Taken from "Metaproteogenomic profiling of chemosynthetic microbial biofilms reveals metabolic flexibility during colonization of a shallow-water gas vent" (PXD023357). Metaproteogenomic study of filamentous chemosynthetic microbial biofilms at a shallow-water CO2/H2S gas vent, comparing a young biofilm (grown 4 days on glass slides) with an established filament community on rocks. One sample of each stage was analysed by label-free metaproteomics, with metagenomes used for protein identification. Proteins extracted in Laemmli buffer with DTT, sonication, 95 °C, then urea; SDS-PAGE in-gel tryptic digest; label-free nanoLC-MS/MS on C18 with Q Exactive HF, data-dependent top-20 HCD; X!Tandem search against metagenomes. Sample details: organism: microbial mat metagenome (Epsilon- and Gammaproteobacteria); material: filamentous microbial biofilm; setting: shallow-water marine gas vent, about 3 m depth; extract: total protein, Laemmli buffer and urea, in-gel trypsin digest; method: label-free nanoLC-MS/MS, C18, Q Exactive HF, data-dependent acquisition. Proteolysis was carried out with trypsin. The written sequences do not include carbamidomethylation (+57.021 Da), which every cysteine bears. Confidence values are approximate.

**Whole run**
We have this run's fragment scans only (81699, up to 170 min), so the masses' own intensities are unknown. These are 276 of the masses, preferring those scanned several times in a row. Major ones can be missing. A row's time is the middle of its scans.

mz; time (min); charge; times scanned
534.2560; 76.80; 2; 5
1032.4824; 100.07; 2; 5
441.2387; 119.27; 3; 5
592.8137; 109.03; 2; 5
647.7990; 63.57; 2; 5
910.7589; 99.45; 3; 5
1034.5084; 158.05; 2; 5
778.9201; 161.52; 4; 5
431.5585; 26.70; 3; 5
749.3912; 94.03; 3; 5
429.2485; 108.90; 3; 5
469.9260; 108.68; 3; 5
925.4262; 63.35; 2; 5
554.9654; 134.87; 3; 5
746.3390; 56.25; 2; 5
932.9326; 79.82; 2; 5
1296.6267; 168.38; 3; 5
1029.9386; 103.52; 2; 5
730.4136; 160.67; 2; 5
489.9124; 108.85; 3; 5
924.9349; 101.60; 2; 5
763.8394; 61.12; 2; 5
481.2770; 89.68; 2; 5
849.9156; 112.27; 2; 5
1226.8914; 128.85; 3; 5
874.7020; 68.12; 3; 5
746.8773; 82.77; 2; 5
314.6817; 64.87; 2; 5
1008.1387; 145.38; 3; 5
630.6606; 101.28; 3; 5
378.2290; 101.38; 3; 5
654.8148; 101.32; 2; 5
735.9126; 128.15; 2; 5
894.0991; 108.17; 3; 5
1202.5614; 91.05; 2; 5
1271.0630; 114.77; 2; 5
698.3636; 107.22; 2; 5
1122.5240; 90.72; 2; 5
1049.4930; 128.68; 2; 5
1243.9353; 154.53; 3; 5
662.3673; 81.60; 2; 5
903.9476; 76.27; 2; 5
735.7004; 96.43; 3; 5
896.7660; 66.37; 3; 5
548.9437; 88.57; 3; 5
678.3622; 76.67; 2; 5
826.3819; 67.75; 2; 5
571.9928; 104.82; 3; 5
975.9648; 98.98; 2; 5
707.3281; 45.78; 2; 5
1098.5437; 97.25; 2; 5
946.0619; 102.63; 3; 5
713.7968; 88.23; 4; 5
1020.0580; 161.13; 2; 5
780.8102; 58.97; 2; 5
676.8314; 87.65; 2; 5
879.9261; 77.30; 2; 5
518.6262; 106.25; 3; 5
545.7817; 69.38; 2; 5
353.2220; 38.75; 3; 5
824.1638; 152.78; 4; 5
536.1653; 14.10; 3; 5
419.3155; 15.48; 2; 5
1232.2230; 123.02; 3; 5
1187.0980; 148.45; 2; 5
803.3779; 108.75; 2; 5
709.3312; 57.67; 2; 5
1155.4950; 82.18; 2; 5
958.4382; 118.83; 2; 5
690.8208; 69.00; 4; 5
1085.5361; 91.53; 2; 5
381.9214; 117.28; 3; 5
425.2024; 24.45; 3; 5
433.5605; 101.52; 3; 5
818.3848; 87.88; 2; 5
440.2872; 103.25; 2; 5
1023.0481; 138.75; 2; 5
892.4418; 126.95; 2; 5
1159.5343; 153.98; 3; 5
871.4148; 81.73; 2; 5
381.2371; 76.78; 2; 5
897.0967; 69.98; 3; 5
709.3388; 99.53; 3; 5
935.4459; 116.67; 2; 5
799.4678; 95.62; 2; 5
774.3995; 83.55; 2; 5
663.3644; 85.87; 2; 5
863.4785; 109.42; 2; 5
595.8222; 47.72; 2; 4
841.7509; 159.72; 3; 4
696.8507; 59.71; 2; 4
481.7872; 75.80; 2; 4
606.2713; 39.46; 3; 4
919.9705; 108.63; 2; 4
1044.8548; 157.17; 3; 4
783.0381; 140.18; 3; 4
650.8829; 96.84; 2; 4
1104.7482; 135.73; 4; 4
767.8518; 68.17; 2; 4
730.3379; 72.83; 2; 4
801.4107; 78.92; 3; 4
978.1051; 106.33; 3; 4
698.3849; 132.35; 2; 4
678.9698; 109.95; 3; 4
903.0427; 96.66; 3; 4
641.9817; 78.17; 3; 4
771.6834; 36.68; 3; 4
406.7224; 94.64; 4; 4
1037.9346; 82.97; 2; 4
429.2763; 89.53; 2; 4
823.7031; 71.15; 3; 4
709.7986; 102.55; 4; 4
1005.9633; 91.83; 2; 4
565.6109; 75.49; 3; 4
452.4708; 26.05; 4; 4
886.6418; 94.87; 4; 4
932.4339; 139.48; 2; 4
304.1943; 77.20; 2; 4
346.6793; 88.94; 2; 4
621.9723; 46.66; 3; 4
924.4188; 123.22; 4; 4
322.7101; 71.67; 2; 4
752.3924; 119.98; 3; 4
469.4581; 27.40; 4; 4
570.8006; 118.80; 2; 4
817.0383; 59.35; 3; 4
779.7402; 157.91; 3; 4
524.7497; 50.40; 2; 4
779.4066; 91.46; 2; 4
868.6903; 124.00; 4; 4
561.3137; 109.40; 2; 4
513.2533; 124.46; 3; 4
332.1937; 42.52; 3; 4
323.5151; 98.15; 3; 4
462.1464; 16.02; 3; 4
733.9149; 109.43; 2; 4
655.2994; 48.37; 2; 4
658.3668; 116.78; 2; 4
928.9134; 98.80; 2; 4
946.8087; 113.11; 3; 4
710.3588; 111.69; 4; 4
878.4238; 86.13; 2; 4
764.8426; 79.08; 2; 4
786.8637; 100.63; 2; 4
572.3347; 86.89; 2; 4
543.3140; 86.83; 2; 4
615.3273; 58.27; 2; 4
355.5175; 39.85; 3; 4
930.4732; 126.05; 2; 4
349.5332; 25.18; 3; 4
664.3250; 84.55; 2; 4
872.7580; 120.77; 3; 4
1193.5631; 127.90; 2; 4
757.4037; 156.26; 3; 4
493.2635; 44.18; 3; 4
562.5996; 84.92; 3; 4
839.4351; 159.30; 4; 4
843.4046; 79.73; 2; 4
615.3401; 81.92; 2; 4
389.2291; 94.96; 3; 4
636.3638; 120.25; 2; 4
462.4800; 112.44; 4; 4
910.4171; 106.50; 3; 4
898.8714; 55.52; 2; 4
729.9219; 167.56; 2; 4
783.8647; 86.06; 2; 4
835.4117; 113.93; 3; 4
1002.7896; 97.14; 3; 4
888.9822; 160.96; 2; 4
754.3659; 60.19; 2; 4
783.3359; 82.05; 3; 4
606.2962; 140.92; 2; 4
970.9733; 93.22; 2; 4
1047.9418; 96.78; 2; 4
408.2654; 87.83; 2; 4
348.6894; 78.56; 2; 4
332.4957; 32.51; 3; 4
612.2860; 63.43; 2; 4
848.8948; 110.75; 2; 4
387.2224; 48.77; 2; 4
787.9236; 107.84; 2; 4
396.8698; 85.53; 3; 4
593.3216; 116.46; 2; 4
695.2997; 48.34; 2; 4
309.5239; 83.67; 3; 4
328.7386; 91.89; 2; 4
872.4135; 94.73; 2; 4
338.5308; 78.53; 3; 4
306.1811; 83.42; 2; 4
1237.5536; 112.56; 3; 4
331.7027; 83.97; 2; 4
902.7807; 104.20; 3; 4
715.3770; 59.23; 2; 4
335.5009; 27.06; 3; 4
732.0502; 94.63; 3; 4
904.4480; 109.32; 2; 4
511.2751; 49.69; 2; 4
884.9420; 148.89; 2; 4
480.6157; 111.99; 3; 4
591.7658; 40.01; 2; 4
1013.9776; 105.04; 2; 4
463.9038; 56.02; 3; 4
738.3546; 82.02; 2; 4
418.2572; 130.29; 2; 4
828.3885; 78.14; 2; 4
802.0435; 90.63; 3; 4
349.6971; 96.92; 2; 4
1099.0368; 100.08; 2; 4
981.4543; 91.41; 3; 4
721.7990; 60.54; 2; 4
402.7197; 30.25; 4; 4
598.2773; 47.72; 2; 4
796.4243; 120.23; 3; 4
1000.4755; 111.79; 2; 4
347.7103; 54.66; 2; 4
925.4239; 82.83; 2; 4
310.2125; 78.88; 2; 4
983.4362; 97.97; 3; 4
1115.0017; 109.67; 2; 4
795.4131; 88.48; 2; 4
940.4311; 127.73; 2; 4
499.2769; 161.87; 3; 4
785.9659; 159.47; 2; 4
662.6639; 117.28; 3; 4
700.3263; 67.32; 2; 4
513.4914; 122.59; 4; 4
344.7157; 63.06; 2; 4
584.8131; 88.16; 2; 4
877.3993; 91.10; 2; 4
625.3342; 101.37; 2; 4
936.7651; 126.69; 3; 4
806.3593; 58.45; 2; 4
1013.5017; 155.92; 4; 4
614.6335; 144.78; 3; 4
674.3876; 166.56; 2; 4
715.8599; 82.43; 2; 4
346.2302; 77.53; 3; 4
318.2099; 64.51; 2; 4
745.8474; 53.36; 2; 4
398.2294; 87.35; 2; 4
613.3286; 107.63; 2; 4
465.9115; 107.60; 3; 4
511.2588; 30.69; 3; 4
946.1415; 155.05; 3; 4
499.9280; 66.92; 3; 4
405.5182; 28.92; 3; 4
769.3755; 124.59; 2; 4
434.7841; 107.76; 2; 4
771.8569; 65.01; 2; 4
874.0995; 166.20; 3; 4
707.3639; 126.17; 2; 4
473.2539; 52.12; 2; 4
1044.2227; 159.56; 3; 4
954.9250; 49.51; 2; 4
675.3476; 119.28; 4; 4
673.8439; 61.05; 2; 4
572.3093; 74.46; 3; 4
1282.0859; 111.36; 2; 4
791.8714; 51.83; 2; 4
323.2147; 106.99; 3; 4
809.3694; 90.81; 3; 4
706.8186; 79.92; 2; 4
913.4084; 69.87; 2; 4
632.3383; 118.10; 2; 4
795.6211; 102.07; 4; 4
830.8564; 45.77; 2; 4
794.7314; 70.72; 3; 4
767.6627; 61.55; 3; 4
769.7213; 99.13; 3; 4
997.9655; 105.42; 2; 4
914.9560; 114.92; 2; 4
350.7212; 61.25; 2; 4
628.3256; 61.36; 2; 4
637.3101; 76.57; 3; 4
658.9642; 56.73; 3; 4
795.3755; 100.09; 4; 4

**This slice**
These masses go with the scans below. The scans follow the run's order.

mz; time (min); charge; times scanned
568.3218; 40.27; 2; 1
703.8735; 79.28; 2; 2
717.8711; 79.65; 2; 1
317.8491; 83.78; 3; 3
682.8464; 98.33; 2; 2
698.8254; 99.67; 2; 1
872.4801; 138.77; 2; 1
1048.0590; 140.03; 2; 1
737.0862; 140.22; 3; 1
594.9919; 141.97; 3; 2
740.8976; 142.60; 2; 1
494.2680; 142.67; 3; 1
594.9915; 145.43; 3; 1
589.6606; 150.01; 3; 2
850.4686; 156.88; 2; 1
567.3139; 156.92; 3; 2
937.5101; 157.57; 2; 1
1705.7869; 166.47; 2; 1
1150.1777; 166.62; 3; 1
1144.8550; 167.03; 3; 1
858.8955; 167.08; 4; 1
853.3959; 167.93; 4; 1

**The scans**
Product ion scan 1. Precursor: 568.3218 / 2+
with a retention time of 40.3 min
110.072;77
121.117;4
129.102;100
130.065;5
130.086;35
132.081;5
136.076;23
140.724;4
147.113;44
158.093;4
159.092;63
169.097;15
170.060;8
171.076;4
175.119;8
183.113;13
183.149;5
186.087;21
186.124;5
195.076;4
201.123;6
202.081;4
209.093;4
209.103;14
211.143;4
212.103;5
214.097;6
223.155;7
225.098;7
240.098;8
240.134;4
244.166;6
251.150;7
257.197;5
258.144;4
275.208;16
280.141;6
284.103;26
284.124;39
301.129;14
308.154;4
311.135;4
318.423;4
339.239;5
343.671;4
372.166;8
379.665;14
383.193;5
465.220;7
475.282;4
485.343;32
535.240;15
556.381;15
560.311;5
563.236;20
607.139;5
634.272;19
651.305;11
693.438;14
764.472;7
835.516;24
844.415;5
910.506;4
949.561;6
Leading candidate: WNAAHAPLKK [99%]
What each peak is:
* 110.072 = Imm-H
* 129.102 = y1-H2O
* 130.086 = y1-NH3
* 147.113 = y1
* 158.093 = internal NA-CO
* 159.092 = Imm-W
* 169.097 = internal AP
* 183.149 = internal PL-CO
* 186.087 = internal NA
* 209.103 = internal AH
* 211.143 = internal PL
* 257.197 = y2-H2O
* 275.208 = y2
* 280.141 = internal AAH
* 284.103 = b2-NH3
* 301.129 = b2
* 339.239 = internal PLK
* 372.166 = b3
* 475.282 = y9^2+
* 485.343 = y4
* 556.381 = y5
* 563.236 = b5-NH3
* 634.272 = b6-NH3
* 651.305 = b6
* 693.438 = y6
* 764.472 = y7
* 835.516 = y8
* 844.415 = b8-NH3
* 949.561 = y9

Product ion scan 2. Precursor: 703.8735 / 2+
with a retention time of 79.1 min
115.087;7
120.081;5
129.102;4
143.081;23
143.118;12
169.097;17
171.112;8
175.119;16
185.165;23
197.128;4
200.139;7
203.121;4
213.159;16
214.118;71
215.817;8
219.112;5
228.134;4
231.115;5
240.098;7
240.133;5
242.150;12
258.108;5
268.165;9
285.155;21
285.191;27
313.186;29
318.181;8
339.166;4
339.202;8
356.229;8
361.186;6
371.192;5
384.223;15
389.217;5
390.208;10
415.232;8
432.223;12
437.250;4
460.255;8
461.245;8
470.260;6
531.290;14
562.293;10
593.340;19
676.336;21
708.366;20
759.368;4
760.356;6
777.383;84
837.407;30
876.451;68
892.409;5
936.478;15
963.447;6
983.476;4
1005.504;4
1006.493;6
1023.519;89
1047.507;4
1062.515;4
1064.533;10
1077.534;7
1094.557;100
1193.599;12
Leading candidate: AAAVAFVTNTASQR [99%]
What each peak is:
* 115.087 = a2
* 120.081 = Imm-F
* 143.081 = b2
* 143.118 = internal AV-CO
* 171.112 = internal AV
* 175.119 = y1
* 214.118 = b3
* 219.112 = internal AF
* 242.150 = internal AAV
* 285.191 = a4
* 313.186 = b4
* 318.181 = internal VAF
* 356.229 = a5
* 384.223 = b5
* 389.217 = internal AVAF
* 390.208 = y3
* 461.245 = y4
* 531.290 = b6
* 562.293 = y5
* 676.336 = y6
* 759.368 = y7-H2O
* 760.356 = y7-NH3
* 777.383 = y7
* 876.451 = y8
* 1005.504 = y9-H2O
* 1006.493 = y9-NH3
* 1023.519 = y9
* 1077.534 = y10-NH3
* 1094.557 = y10

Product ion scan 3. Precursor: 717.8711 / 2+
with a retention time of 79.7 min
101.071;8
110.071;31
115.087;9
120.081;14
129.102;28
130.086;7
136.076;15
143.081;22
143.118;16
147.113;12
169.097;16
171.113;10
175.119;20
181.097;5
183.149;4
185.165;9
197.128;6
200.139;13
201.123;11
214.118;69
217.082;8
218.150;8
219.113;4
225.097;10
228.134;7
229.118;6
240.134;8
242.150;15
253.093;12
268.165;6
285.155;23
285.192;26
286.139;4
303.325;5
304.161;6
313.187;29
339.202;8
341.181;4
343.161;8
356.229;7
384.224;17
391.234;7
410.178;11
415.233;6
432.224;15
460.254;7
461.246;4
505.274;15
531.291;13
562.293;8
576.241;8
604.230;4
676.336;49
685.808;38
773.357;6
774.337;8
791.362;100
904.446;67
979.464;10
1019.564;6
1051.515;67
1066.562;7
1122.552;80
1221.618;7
Against scan 2, this peptide measures about 28.00 Da heavier. Shared peaks include scan 2's b3, b4, b5, b6, y1, y4, y5 and y6. Shifted by that mass: that scan's y8 to 904.446, y9 to 1051.515, y10 to 1122.552.
Leading candidate: AAAVAFVT(+27.99)NTASQR [90%]
What each peak is:
* 101.071 = Imm-Q
* 115.087 = a2
* 120.081 = Imm-F
* 143.081 = b2
* 143.118 = internal AV-CO
* 171.113 = internal AV
* 175.119 = y1
* 201.123 = internal VT(+27.99)-CO
* 214.118 = b3
* 219.113 = internal AF
* 229.118 = internal VT(+27.99)
* 242.150 = internal AAV
* 285.192 = a4
* 313.187 = b4
* 343.161 = internal VT(+27.99)N
* 356.229 = a5
* 384.224 = b5
* 461.246 = y4
* 531.291 = b6
* 562.293 = y5
* 676.336 = y6
* 904.446 = y8
* 1051.515 = y9
* 1122.552 = y10
* 1221.618 = y11

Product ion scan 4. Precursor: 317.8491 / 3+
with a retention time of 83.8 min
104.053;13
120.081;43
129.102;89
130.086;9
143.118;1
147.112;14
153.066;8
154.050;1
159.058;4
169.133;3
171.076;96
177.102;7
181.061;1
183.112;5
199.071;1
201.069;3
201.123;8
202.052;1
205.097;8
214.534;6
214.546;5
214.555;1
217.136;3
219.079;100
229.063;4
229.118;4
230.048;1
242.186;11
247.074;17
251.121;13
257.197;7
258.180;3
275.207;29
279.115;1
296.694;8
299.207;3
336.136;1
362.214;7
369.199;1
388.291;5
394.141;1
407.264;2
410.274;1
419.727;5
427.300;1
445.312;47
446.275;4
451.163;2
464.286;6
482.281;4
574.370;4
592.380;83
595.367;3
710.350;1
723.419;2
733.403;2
Leading candidate: IDMFGIKK [99%]
What each peak is:
* 104.053 = Imm-M
* 120.081 = Imm-F
* 129.102 = y1-H2O
* 130.086 = y1-NH3
* 147.112 = y1
* 201.123 = a2
* 229.118 = b2
* 257.197 = y2-H2O
* 258.180 = y2-NH3
* 275.207 = y2
* 296.694 = y5^2+
* 299.207 = internal GIK
* 336.136 = internal MFG
* 362.214 = y6^2+
* 388.291 = y3
* 394.141 = internal DMF
* 419.727 = y7^2+
* 427.300 = y4-H2O
* 445.312 = y4
* 446.275 = internal FGIK
* 451.163 = internal DMFG
* 592.380 = y5
* 723.419 = y6

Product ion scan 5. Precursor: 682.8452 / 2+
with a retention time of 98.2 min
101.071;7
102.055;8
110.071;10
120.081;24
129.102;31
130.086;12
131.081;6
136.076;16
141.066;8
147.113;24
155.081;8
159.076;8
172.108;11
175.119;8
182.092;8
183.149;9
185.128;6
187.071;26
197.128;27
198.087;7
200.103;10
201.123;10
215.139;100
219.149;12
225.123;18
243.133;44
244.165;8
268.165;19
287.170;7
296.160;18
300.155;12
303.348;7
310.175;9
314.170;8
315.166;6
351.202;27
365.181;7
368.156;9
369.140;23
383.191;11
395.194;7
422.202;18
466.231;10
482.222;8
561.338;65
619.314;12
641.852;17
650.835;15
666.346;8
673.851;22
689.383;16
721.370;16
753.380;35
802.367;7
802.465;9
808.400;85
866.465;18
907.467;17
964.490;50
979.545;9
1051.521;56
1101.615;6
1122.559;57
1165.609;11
Leading candidate: ELASGVSCPIGFK [99%]
What each peak is:
* 102.055 = a1
* 120.081 = Imm-F
* 129.102 = y1-H2O
* 130.086 = y1-NH3
* 131.081 = internal AS-CO
* 141.066 = internal AS-H2O
* 147.113 = y1
* 159.076 = internal AS
* 185.128 = internal LA
* 215.139 = a2
* 225.123 = b2-H2O
* 243.133 = b2
* 268.165 = internal PIG
* 296.160 = b3-H2O
* 314.170 = b3
* 315.166 = internal ASGV
* 351.202 = y3
* 383.191 = b4-H2O
* 561.338 = y5
* 721.370 = y6
* 808.400 = y7
* 907.467 = y8
* 964.490 = y9
* 1051.521 = y10
* 1122.559 = y11

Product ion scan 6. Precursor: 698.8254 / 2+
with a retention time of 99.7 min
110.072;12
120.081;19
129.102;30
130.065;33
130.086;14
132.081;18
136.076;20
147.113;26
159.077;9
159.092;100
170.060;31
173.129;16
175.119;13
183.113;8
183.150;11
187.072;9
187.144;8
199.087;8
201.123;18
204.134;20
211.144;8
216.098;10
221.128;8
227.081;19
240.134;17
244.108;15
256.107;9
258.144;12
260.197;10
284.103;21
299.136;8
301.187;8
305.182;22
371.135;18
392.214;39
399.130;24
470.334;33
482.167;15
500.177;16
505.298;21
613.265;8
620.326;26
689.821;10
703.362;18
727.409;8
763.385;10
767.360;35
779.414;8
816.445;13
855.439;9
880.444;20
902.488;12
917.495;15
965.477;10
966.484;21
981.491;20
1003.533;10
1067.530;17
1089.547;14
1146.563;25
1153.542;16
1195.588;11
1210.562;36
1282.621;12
Leading candidate: WGGDTLM(+15.99)DLSTGK [99%]
What each peak is:
* 129.102 = y1-H2O
* 130.086 = y1-NH3
* 147.113 = y1
* 159.092 = Imm-W
* 204.134 = y2
* 244.108 = b2
* 305.182 = y3
* 392.214 = y4
* 505.298 = y5
* 620.326 = y6
* 689.821 = precursor-H2O^2+
* 703.362 = y7-CH4SO
* 767.360 = y7
* 816.445 = y8-CH4SO
* 880.444 = y8
* 917.495 = y9-CH4SO
* 981.491 = y9
* 1089.547 = y11-CH4SO
* 1146.563 = y12-CH4SO
* 1153.542 = y11
* 1210.562 = y12

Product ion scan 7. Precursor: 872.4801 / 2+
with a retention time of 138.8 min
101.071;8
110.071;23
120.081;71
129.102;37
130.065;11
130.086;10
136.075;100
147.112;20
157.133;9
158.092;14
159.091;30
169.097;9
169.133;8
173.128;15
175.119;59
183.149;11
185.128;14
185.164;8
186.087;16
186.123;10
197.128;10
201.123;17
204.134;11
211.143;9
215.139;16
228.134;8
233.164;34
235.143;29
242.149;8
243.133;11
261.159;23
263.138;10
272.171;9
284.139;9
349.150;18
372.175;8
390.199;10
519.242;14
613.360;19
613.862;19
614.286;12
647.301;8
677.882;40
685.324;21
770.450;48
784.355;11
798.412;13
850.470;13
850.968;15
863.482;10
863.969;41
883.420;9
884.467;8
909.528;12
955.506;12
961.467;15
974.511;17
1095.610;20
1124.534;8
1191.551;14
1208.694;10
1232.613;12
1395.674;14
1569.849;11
Leading candidate: FLEELWRPLTVANR [90%]
What each peak is:
* 120.081 = Imm-F
* 158.092 = y1-NH3
* 159.091 = Imm-W
* 173.128 = internal TV-CO
* 175.119 = y1
* 183.149 = internal PL-CO
* 186.087 = internal AN
* 197.128 = internal LT-H2O
* 201.123 = internal TV
* 211.143 = internal PL
* 215.139 = internal LT
* 233.164 = a2
* 243.133 = internal LE
* 261.159 = b2
* 372.175 = internal LEE
* 390.199 = b3
* 519.242 = b4
* 613.360 = y10^2+
* 613.862 = y10^2+ isotope
* 677.882 = y11^2+
* 770.450 = y7
* 863.969 = precursor-NH3^2+
* 909.528 = y8-NH3
* 974.511 = b7
* 1095.610 = y9-NH3
* 1208.694 = y10-NH3
* 1569.849 = b13

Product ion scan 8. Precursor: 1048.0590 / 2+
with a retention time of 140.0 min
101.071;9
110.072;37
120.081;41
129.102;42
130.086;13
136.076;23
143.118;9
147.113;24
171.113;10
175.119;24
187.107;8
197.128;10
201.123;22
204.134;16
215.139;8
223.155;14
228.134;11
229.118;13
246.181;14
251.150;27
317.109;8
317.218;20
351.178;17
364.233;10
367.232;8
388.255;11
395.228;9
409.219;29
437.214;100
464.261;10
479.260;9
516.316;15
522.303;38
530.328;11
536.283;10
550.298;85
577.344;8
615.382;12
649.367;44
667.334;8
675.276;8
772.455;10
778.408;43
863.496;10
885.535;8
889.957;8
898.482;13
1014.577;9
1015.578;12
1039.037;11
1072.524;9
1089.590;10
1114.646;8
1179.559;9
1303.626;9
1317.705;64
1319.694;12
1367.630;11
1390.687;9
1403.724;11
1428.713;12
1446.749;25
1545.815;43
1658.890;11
Leading candidate: GEIHIVEPELDTFVQAAVK [99%]
What each peak is:
* 101.071 = Imm-Q
* 110.072 = Imm-H
* 120.081 = Imm-F
* 129.102 = y1-H2O
* 130.086 = y1-NH3
* 143.118 = internal AV-CO
* 147.113 = y1
* 171.113 = internal AV
* 201.123 = internal VE-CO
* 223.155 = internal IH-CO
* 228.134 = internal VQ
* 229.118 = internal VE
* 246.181 = y2
* 251.150 = internal IH
* 317.218 = y3
* 364.233 = internal IHI
* 388.255 = y4
* 409.219 = a4
* 437.214 = b4
* 479.260 = internal HIVE
* 516.316 = y5
* 522.303 = a5
* 550.298 = b5
* 615.382 = y6
* 649.367 = b6
* 667.334 = b12^2+
* 778.408 = b7
* 863.496 = y8
* 889.957 = b16^2+
* 898.482 = y16^2+
* 1317.705 = y12
* 1446.749 = y13
* 1545.815 = y14
* 1658.890 = y15

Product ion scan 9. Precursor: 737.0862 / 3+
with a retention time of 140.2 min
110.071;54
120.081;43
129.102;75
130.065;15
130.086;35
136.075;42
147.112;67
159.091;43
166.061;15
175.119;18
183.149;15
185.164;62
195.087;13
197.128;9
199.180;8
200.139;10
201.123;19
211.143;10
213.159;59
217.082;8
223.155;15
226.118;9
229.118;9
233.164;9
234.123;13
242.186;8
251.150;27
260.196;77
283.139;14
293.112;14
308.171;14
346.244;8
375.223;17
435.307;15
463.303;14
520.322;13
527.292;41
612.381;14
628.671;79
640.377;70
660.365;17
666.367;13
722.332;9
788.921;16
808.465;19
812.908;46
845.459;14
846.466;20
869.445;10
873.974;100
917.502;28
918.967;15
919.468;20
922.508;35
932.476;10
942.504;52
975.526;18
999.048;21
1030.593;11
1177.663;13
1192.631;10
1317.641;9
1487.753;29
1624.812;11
Leading candidate: LVIHGLVERPLIFTMDDLK [99%]
What each peak is:
* 110.071 = Imm-H
* 120.081 = Imm-F
* 129.102 = y1-H2O
* 130.086 = y1-NH3
* 147.112 = y1
* 183.149 = internal PL-CO
* 185.164 = a2
* 195.087 = internal HG
* 201.123 = internal VE-CO
* 211.143 = internal PL
* 213.159 = b2
* 223.155 = internal IH-CO
* 229.118 = internal VE
* 242.186 = y2-H2O
* 251.150 = internal IH
* 260.196 = y2
* 308.171 = internal IHG
* 375.223 = y3
* 435.307 = a4
* 463.303 = b4
* 520.322 = b5
* 628.671 = y16^3+
* 666.367 = y17^3+
* 722.332 = y6
* 788.921 = y13^2+
* 845.459 = y14^2+
* 873.974 = y15^2+
* 942.504 = y16^2+
* 975.526 = b17^2+
* 999.048 = y17^2+
* 1192.631 = y10

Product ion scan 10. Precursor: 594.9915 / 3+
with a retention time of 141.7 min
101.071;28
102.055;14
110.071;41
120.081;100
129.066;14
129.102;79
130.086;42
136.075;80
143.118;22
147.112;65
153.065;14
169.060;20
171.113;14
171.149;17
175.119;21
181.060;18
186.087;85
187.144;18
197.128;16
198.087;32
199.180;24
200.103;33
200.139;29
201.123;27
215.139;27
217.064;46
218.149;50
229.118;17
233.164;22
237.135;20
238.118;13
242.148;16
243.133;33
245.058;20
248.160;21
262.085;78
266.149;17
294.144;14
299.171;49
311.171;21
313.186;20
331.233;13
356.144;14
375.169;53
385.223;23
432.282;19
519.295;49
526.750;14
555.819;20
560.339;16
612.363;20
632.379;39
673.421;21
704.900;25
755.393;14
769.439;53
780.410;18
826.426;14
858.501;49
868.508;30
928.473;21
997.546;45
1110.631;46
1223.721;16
Leading candidate: M(+15.99)NIGQILEVHLGMIAK [99%]
What each peak is:
* 101.071 = Imm-Q
* 102.055 = Imm-E
* 110.071 = Imm-H
* 129.102 = y1-H2O
* 130.086 = y1-NH3
* 147.112 = y1
* 198.087 = b2-CH4SO
* 200.139 = y2-H2O
* 201.123 = y2-NH3
* 218.149 = y2
* 245.058 = b2-NH3
* 262.085 = b2
* 299.171 = internal IGQ
* 311.171 = b3-CH4SO
* 331.233 = y3
* 375.169 = b3
* 385.223 = y7^2+
* 519.295 = y5
* 555.819 = y10^2+
* 612.363 = y11^2+
* 632.379 = y6
* 704.900 = y13^2+
* 769.439 = y7
* 868.508 = y8
* 997.546 = y9
* 1110.631 = y10
* 1223.721 = y11

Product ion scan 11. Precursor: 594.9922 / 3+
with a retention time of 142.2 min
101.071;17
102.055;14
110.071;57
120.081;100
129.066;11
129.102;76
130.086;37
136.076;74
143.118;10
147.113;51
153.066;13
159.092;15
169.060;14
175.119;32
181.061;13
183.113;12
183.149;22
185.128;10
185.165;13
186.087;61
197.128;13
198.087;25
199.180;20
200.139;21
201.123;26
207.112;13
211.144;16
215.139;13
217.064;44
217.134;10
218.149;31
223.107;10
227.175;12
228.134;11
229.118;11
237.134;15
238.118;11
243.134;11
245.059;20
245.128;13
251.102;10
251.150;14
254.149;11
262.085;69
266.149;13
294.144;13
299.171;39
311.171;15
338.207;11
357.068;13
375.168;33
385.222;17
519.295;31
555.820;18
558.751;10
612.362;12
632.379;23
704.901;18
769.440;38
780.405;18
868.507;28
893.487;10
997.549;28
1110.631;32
Same precursor as scan 10 and at about the same time. Recurring here: scan 10's y7, y7^2+, y8, y9, y10, y10^2+, y11^2+ and y13^2+.
Leading candidate: M(+15.99)NIGQILEVHLGMIAK [99%]
What each peak is:
* 101.071 = Imm-Q
* 102.055 = Imm-E
* 110.071 = Imm-H
* 129.102 = y1-H2O
* 130.086 = y1-NH3
* 147.113 = y1
* 198.087 = b2-CH4SO
* 200.139 = y2-H2O
* 201.123 = y2-NH3
* 218.149 = y2
* 245.059 = b2-NH3
* 262.085 = b2
* 299.171 = internal IGQ
* 311.171 = b3-CH4SO
* 375.168 = b3
* 385.222 = y7^2+
* 519.295 = y5
* 555.820 = y10^2+
* 612.362 = y11^2+
* 632.379 = y6
* 704.901 = y13^2+
* 769.440 = y7
* 868.507 = y8
* 997.549 = y9
* 1110.631 = y10

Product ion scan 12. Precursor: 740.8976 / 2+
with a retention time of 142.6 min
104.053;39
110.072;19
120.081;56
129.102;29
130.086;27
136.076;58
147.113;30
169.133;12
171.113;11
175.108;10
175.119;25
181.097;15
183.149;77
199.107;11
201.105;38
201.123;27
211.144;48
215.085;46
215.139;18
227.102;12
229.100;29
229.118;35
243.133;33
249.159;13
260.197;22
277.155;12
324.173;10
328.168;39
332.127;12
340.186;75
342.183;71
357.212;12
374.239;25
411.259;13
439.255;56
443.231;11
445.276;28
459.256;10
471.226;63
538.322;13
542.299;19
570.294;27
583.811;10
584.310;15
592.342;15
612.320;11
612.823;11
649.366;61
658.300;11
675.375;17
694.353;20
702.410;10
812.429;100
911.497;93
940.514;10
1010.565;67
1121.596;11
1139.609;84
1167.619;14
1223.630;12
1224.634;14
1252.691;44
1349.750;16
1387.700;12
Leading candidate: MPLEVVYGFANLK [50%]; MPIEVVYGFANLK [50%]
I/L variants: identical fragment masses.
What each peak is (best match):
* 104.053 = Imm-M
* 120.081 = Imm-F
* 129.102 = y1-H2O
* 130.086 = y1-NH3
* 136.076 = Imm-Y
* 147.113 = y1
* 183.149 = internal PL-CO
* 201.105 = a2
* 201.123 = internal EV-CO
* 211.144 = internal PL
* 215.139 = internal LE-CO
* 229.100 = b2
* 229.118 = internal EV
* 243.133 = internal LE
* 260.197 = y2
* 324.173 = b3-H2O
* 340.186 = internal PLE
* 342.183 = b3
* 357.212 = y3-NH3
* 374.239 = y3
* 439.255 = internal PLEV
* 443.231 = a4
* 445.276 = y4
* 471.226 = b4
* 538.322 = internal PLEVV
* 542.299 = a5
* 570.294 = b5
* 592.342 = y5
* 649.366 = y6
* 675.375 = y12^2+
* 812.429 = y7
* 911.497 = y8
* 1010.565 = y9
* 1121.596 = y10-H2O
* 1139.609 = y10
* 1252.691 = y11
* 1349.750 = y12

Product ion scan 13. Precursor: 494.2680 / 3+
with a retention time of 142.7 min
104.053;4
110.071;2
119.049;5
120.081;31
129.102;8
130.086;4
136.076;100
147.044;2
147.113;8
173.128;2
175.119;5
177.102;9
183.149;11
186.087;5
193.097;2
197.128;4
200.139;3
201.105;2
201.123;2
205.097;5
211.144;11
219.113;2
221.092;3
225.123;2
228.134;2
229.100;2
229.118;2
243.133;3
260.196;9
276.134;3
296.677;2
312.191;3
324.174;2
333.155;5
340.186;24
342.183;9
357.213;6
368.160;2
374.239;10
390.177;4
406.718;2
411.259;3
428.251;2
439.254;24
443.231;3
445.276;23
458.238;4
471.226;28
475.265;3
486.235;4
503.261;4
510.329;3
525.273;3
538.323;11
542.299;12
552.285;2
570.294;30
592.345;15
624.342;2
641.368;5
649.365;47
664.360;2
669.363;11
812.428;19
Leading candidate: MPLEVVYGFANLK [50%]; MPIEVVYGFANLK [50%]
I/L variants: identical fragment masses.
What each peak is (best match):
* 104.053 = Imm-M
* 120.081 = Imm-F
* 129.102 = y1-H2O
* 130.086 = y1-NH3
* 136.076 = Imm-Y
* 147.113 = y1
* 177.102 = internal GF-CO
* 183.149 = internal PL-CO
* 186.087 = internal AN
* 193.097 = internal YG-CO
* 200.139 = internal NL-CO
* 201.105 = a2
* 201.123 = internal EV-CO
* 205.097 = internal GF
* 211.144 = internal PL
* 219.113 = internal FA
* 221.092 = internal YG
* 225.123 = internal LE-H2O
* 228.134 = internal NL
* 229.100 = b2
* 229.118 = internal EV
* 243.133 = internal LE
* 260.196 = y2
* 276.134 = internal GFA
* 296.677 = y5^2+
* 324.174 = b3-H2O
* 333.155 = internal FAN
* 340.186 = internal PLE
* 342.183 = b3
* 357.213 = y3-NH3
* 368.160 = internal YGF
* 374.239 = y3
* 390.177 = internal GFAN
* 406.718 = y7^2+
* 428.251 = y4-NH3
* 439.254 = internal PLEV
* 443.231 = a4
* 445.276 = y4
* 471.226 = b4
* 538.323 = internal PLEVV
* 542.299 = a5
* 552.285 = b5-H2O
* 570.294 = b5
* 592.345 = y5
* 641.368 = a6
* 649.365 = y6
* 669.363 = b6
* 812.428 = y7

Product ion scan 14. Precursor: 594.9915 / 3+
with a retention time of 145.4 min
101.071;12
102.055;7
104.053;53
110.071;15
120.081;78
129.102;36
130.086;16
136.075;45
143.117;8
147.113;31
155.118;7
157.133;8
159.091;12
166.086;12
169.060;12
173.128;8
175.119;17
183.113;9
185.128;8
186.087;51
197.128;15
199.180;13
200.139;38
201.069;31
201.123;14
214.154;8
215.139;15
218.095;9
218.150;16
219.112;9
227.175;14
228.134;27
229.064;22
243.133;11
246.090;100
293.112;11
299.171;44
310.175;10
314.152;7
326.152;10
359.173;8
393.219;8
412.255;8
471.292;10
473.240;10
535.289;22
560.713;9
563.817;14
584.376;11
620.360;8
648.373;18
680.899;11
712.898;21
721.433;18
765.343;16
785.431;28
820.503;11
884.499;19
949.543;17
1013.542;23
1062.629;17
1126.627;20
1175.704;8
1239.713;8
Leading candidate: MNIGQILEVHLGM(+15.99)IAK [99%]
What each peak is:
* 101.071 = Imm-Q
* 102.055 = Imm-E
* 104.053 = Imm-M
* 110.071 = Imm-H
* 129.102 = y1-H2O
* 130.086 = y1-NH3
* 147.113 = y1
* 200.139 = y2-H2O
* 201.123 = y2-NH3
* 218.095 = a2
* 218.150 = y2
* 229.064 = b2-NH3
* 246.090 = b2
* 299.171 = internal IGQ
* 359.173 = b3
* 393.219 = y7^2+
* 412.255 = internal IGQI
* 471.292 = y5-CH4SO
* 535.289 = y5
* 563.817 = y10^2+
* 584.376 = y6-CH4SO
* 620.360 = y11^2+
* 648.373 = y6
* 680.899 = y13-CH4SO^2+
* 712.898 = y13^2+
* 721.433 = y7-CH4SO
* 785.431 = y7
* 820.503 = y8-CH4SO
* 884.499 = y8
* 949.543 = y9-CH4SO
* 1013.542 = y9
* 1062.629 = y10-CH4SO
* 1126.627 = y10
* 1175.704 = y11-CH4SO
* 1239.713 = y11

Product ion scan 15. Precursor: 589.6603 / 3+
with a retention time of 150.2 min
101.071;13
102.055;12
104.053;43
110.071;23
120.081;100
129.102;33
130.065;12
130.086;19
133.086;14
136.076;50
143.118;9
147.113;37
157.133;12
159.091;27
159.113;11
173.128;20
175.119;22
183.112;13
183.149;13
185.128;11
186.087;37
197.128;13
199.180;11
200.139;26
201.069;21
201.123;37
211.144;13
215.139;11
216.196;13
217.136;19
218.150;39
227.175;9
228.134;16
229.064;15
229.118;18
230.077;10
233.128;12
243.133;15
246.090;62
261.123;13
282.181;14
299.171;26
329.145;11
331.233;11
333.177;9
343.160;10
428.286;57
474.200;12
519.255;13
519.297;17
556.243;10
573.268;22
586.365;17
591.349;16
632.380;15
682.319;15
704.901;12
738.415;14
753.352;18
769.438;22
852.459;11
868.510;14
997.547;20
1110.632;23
Against scan 10, this peptide measures about 15.99 Da lighter. Recurring here: that scan's y3, y5, y6, y7, y8, y9, y10 and y13^2+. Shifted by that mass: that scan's b2 to 246.090.
Leading candidate: MNIGQILEVHLGMIAK [99%]
What each peak is:
* 101.071 = Imm-Q
* 102.055 = Imm-E
* 104.053 = Imm-M
* 110.071 = Imm-H
* 129.102 = y1-H2O
* 130.086 = y1-NH3
* 147.113 = y1
* 200.139 = y2-H2O
* 201.123 = y2-NH3
* 218.150 = y2
* 229.064 = b2-NH3
* 246.090 = b2
* 299.171 = internal IGQ
* 331.233 = y3
* 519.297 = y5
* 632.380 = y6
* 704.901 = y13^2+
* 769.438 = y7
* 868.510 = y8
* 997.547 = y9
* 1110.632 = y10

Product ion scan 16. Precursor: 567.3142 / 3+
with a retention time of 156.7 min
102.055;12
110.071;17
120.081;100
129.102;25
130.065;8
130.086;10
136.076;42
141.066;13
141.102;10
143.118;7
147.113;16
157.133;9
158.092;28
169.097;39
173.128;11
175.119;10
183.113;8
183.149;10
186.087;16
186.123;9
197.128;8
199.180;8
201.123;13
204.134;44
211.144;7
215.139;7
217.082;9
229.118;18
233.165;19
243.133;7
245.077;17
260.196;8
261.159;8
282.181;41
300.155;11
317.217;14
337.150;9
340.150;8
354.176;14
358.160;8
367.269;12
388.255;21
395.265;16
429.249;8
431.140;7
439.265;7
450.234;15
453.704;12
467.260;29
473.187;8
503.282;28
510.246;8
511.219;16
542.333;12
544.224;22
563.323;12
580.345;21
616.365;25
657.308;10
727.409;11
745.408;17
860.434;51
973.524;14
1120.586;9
Leading candidate: NAPAIIFIDEIDAIGK [99%]
What each peak is:
* 102.055 = Imm-E
* 120.081 = Imm-F
* 129.102 = y1-H2O
* 130.086 = y1-NH3
* 141.102 = internal AP-CO
* 147.113 = y1
* 158.092 = a2
* 169.097 = internal AP
* 186.087 = b2
* 186.123 = y2-H2O
* 201.123 = internal ID-CO
* 204.134 = y2
* 215.139 = internal EI-CO
* 217.082 = internal DE-CO
* 229.118 = internal ID
* 233.165 = internal IF-CO
* 243.133 = internal EI
* 245.077 = internal DE
* 261.159 = internal IF
* 282.181 = internal PAI
* 300.155 = internal IDA
* 317.217 = y3
* 337.150 = b4-NH3
* 340.150 = internal IDE-H2O
* 354.176 = b4
* 358.160 = internal IDE
* 388.255 = y4
* 395.265 = internal PAII
* 439.265 = a5
* 450.234 = b5-NH3
* 467.260 = b5
* 473.187 = internal DEID
* 503.282 = y5
* 542.333 = internal PAIIF
* 563.323 = b6-NH3
* 580.345 = b6
* 616.365 = y6
* 727.409 = b7
* 745.408 = y7
* 860.434 = y8
* 973.524 = y9
* 1120.586 = y10

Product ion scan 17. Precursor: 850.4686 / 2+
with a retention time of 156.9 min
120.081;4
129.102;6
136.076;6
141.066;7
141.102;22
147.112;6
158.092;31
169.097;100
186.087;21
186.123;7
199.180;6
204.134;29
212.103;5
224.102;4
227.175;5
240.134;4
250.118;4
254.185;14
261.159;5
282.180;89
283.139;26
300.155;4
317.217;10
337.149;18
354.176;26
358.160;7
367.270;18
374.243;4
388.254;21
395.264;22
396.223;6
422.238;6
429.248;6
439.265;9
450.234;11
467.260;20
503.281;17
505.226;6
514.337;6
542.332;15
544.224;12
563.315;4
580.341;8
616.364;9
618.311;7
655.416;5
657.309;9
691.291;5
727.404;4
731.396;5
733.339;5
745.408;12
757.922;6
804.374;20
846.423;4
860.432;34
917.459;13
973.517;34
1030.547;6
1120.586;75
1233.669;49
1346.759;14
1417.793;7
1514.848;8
Same neutral mass as scan 16, at another charge and at about the same time. Shared peaks include that scan's y3, y4, y5, y6, y7, y8, y9 and y10.
Leading candidate: NAPAIIFIDEIDAIGK [99%]
What each peak is:
* 120.081 = Imm-F
* 129.102 = y1-H2O
* 141.102 = internal AP-CO
* 147.112 = y1
* 158.092 = a2
* 169.097 = internal AP
* 186.087 = b2
* 186.123 = y2-H2O
* 199.180 = internal II-CO
* 204.134 = y2
* 227.175 = internal II
* 240.134 = internal APA
* 261.159 = internal IF
* 282.180 = internal PAI
* 283.139 = b3
* 300.155 = internal IDA
* 317.217 = y3
* 337.149 = b4-NH3
* 354.176 = b4
* 358.160 = internal IDE
* 374.243 = internal IIF
* 388.254 = y4
* 395.264 = internal PAII
* 439.265 = a5
* 450.234 = b5-NH3
* 467.260 = b5
* 503.281 = y5
* 505.226 = internal FIDE
* 542.332 = internal PAIIF
* 563.315 = b6-NH3
* 580.341 = b6
* 616.364 = y6
* 655.416 = internal PAIIFI
* 745.408 = y7
* 757.922 = y14^2+
* 860.432 = y8
* 973.517 = y9
* 1120.586 = y10
* 1233.669 = y11
* 1346.759 = y12
* 1417.793 = y13
* 1514.848 = y14

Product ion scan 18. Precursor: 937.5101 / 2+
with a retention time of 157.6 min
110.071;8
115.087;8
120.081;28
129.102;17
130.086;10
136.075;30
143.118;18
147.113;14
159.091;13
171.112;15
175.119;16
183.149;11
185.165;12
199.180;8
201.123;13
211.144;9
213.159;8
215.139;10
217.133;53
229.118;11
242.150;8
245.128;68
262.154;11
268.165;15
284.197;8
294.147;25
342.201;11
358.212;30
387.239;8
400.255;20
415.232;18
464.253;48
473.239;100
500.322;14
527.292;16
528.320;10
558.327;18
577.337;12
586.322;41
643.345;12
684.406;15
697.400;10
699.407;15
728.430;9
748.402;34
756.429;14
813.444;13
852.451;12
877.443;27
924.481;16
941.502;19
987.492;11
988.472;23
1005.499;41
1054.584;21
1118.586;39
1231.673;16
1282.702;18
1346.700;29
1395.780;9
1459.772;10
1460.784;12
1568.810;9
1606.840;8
Leading candidate: GLPFLDLIQEGNIGLM(+15.99)K [99%]
What each peak is:
* 120.081 = Imm-F
* 129.102 = y1-H2O
* 130.086 = y1-NH3
* 143.118 = a2
* 147.113 = y1
* 171.112 = b2
* 268.165 = b3
* 284.197 = internal IGL
* 294.147 = y2
* 342.201 = internal LDL
* 358.212 = internal LPF
* 387.239 = a4
* 400.255 = y4-CH4SO
* 415.232 = b4
* 464.253 = y4
* 473.239 = internal PFLD
* 500.322 = a5
* 528.320 = b5
* 577.337 = y5
* 586.322 = internal PFLDL
* 643.345 = b6
* 684.406 = y7-CH4SO
* 699.407 = internal PFLDLI
* 728.430 = a7
* 748.402 = y7
* 756.429 = b7
* 813.444 = y8-CH4SO
* 852.451 = y15^2+
* 877.443 = y8
* 941.502 = y9-CH4SO
* 987.492 = y9-H2O
* 988.472 = y9-NH3
* 1005.499 = y9
* 1054.584 = y10-CH4SO
* 1118.586 = y10
* 1231.673 = y11
* 1282.702 = y12-CH4SO
* 1346.700 = y12
* 1395.780 = y13-CH4SO
* 1459.772 = y13
* 1460.784 = y13 isotope
* 1606.840 = y14

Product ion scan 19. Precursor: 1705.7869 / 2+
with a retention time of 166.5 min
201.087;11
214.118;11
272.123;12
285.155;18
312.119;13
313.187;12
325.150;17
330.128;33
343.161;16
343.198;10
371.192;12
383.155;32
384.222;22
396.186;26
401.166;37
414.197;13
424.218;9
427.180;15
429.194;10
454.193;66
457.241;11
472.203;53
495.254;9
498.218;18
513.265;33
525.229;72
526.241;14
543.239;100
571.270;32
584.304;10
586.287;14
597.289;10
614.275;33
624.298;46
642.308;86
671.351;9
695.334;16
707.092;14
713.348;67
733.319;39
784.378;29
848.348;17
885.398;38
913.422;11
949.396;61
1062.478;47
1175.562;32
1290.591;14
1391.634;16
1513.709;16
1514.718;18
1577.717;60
Leading candidate: EEAAAAVAAESSTGTWTTVWTDLLTDM(+15.99)EFYK [99%]
What each peak is:
* 201.087 = internal EA
* 214.118 = internal AAA
* 272.123 = internal EAA
* 285.155 = internal AAAA
* 312.119 = b3-H2O
* 313.187 = internal AAAV
* 330.128 = b3
* 343.161 = internal EAAA
* 371.192 = internal VAAE
* 383.155 = b4-H2O
* 401.166 = b4
* 454.193 = b5-H2O
* 457.241 = y3
* 472.203 = b5
* 525.229 = b6-H2O
* 543.239 = b6
* 586.287 = y4
* 624.298 = b7-H2O
* 642.308 = b7
* 695.334 = b8-H2O
* 713.348 = b8
* 733.319 = y5
* 784.378 = b9
* 848.348 = y6
* 885.398 = y7-CH4SO
* 913.422 = b10
* 949.396 = y7
* 1062.478 = y8
* 1175.562 = y9
* 1290.591 = y10
* 1391.634 = y11
* 1513.709 = y12-CH4SO
* 1514.718 = y12-CH4SO isotope
* 1577.717 = y12

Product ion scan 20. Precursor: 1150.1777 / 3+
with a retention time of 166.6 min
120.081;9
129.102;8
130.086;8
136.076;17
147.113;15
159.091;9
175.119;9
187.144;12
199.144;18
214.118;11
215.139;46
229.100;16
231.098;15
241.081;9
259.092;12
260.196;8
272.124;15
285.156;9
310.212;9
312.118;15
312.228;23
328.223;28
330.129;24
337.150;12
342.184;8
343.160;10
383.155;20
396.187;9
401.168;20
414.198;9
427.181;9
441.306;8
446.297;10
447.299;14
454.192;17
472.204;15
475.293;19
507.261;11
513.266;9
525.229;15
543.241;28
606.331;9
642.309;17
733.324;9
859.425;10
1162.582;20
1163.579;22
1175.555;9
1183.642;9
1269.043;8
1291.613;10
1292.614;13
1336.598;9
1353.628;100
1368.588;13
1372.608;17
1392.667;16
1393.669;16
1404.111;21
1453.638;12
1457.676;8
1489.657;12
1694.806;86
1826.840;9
Leading candidate: EEAAAAVAAESSTGTWTTVWTDLLTDM(+15.99)EFYK, carrying a potassium ion in place of a proton (+37.956 Da) at an undetermined site [40%]
What each peak is:
* 120.081 = Imm-F
* 129.102 = y1-H2O
* 130.086 = y1-NH3
* 136.076 = Imm-Y
* 147.113 = y1
* 159.091 = Imm-W
* 214.118 = internal AAA
* 231.098 = a2
* 241.081 = b2-H2O
* 259.092 = b2
* 272.124 = internal EAA
* 285.156 = internal AAAA
* 310.212 = internal LLT-H2O
* 312.118 = b3-H2O
* 328.223 = internal LLT
* 330.129 = b3
* 343.160 = internal EAAA
* 383.155 = b4-H2O
* 401.168 = b4
* 454.192 = b5-H2O
* 472.204 = b5
* 525.229 = b6-H2O
* 543.241 = b6
* 642.309 = b7
* 733.324 = y5
* 1175.555 = y9
* 1336.598 = y23-CH4SO^2+
* 1368.588 = y23^2+
* 1404.111 = y24^2+
* 1453.638 = y25^2+

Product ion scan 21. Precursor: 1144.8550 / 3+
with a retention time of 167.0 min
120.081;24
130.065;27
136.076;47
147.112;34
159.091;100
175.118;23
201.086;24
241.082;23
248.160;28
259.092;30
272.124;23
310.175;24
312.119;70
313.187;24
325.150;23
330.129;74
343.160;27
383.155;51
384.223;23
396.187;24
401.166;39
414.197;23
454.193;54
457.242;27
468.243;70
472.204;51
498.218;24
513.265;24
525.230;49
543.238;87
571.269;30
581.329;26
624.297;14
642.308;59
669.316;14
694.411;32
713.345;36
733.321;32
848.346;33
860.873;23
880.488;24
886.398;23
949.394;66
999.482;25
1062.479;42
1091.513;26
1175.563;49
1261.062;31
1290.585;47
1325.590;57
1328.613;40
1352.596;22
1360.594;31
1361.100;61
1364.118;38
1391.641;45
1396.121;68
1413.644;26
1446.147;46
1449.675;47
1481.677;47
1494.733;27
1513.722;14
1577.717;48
Against scan 19, this peptide measures about 21.98 Da heavier. Recurring here: scan 19's y5, y6, y7, y8, y9, y10, y11 and y12.
Leading candidate: EEAAAAVAAESSTGTWTTVWTDLLTDM(+15.99)EFYK with a sodium ion in place of a proton (+21.982 Da); the site is not settled [90%]
What each peak is:
* 120.081 = Imm-F
* 136.076 = Imm-Y
* 147.112 = y1
* 159.091 = Imm-W
* 201.086 = internal EA
* 241.082 = b2-H2O
* 259.092 = b2
* 272.124 = internal EAA
* 310.175 = y2
* 312.119 = b3-H2O
* 313.187 = internal AAAV
* 330.129 = b3
* 343.160 = internal EAAA
* 383.155 = b4-H2O
* 401.166 = b4
* 454.193 = b5-H2O
* 457.242 = y3
* 472.204 = b5
* 525.230 = b6-H2O
* 543.238 = b6
* 624.297 = b7-H2O
* 642.308 = b7
* 713.345 = b8
* 733.321 = y5
* 848.346 = y6
* 949.394 = y7
* 1062.479 = y8
* 1175.563 = y9
* 1290.585 = y10
* 1360.594 = y23^2+
* 1361.100 = y23^2+ isotope
* 1364.118 = y24-CH4SO^2+
* 1391.641 = y11
* 1396.121 = y24^2+
* 1513.722 = y12-CH4SO
* 1577.717 = y12

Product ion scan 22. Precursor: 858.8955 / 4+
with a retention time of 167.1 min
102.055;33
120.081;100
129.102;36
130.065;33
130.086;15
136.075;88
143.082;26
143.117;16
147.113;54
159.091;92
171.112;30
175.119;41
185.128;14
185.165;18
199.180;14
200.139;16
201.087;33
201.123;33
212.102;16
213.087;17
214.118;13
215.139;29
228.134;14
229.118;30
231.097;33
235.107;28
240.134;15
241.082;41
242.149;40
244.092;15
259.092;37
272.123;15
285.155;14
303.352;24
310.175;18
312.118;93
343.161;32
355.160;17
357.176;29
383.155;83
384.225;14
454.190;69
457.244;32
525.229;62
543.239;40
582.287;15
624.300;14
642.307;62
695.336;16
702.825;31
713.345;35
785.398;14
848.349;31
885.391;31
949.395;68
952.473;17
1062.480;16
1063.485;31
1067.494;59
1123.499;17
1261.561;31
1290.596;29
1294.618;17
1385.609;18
Leading candidate: EEAAAAVAAESSTGTWTTVWTDLLTDM(+15.99)EFYK, carrying a sodium ion in place of a proton (+21.982 Da) at an undetermined site [40%]
What each peak is:
* 102.055 = a1
* 120.081 = Imm-F
* 129.102 = y1-H2O
* 130.086 = y1-NH3
* 136.075 = Imm-Y
* 143.082 = internal AA
* 143.117 = internal AV-CO
* 147.113 = y1
* 159.091 = Imm-W
* 171.112 = internal AV
* 201.087 = internal EA
* 201.123 = internal TV
* 214.118 = internal AAA
* 215.139 = internal LT
* 231.097 = a2
* 241.082 = b2-H2O
* 242.149 = internal AAV
* 259.092 = b2
* 272.123 = internal EAA
* 285.155 = internal AAAA
* 310.175 = y2
* 312.118 = b3-H2O
* 343.161 = internal EAAA
* 383.155 = b4-H2O
* 454.190 = b5-H2O
* 457.244 = y3
* 525.229 = b6-H2O
* 543.239 = b6
* 624.300 = b7-H2O
* 642.307 = b7
* 695.336 = b8-H2O
* 713.345 = b8
* 848.349 = y6
* 885.391 = y7-CH4SO
* 949.395 = y7
* 1062.480 = y8

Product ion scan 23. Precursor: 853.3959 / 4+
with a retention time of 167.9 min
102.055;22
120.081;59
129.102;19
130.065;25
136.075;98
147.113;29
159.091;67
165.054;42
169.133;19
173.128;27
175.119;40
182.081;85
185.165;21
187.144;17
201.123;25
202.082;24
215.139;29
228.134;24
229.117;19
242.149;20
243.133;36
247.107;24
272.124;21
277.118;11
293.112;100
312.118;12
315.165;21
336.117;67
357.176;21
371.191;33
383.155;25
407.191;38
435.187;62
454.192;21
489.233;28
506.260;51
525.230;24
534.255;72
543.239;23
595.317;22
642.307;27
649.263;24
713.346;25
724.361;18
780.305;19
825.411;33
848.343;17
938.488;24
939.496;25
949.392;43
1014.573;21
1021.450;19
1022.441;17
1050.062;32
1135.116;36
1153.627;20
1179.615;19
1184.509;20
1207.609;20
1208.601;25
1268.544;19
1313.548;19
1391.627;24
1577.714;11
Same neutral mass as scan 19, in a different charge state. Shared peaks include scan 19's b6, b7, b8, y6, y7, y11 and y12.
Leading candidate: EEAAAAVAAESSTGTWTTVWTDLLTDM(+15.99)EFYK [90%]
What each peak is:
* 102.055 = a1
* 120.081 = Imm-F
* 129.102 = y1-H2O
* 136.075 = Imm-Y
* 147.113 = y1
* 159.091 = Imm-W
* 242.149 = internal AAV
* 272.124 = internal EAA
* 312.118 = b3-H2O
* 371.191 = internal VAAE
* 383.155 = b4-H2O
* 454.192 = b5-H2O
* 525.230 = b6-H2O
* 543.239 = b6
* 642.307 = b7
* 713.346 = b8
* 848.343 = y6
* 949.392 = y7
* 1391.627 = y11
* 1577.714 = y12

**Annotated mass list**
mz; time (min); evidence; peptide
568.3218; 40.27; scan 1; WNAAHAPLKK
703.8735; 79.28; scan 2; AAAVAFVTNTASQR
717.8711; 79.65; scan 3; AAAVAFVT(+27.99)NTASQR
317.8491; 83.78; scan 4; IDMFGIKK
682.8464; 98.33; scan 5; ELASGVSCPIGFK
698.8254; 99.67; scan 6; WGGDTLM(+15.99)DLSTGK
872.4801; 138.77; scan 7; FLEELWRPLTVANR
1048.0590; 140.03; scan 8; GEIHIVEPELDTFVQAAVK
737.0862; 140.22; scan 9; LVIHGLVERPLIFTMDDLK
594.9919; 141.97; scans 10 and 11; M(+15.99)NIGQILEVHLGMIAK
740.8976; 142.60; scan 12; MPLEVVYGFANLK (I or L uncertain)
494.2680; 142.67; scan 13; MPLEVVYGFANLK (I or L uncertain)
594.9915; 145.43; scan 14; MNIGQILEVHLGM(+15.99)IAK
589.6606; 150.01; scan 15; MNIGQILEVHLGMIAK
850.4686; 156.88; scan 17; NAPAIIFIDEIDAIGK
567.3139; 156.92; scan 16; NAPAIIFIDEIDAIGK
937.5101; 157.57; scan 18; GLPFLDLIQEGNIGLM(+15.99)K
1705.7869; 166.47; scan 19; EEAAAAVAAESSTGTWTTVWTDLLTDM(+15.99)EFYK
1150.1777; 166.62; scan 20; EEAAAAVAAESSTGTWTTVWTDLLTDM(+15.99)EFYK with a potassium ion in place of a proton (+37.956 Da) (unlocalised) (only a guess)
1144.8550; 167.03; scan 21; EEAAAAVAAESSTGTWTTVWTDLLTDM(+15.99)EFYK, carrying a sodium ion in place of a proton (+21.982 Da) at an undetermined site
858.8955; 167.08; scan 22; EEAAAAVAAESSTGTWTTVWTDLLTDM(+15.99)EFYK plus a sodium ion in place of a proton (+21.982 Da), site not determined (only a guess)
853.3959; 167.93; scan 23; EEAAAAVAAESSTGTWTTVWTDLLTDM(+15.99)EFYK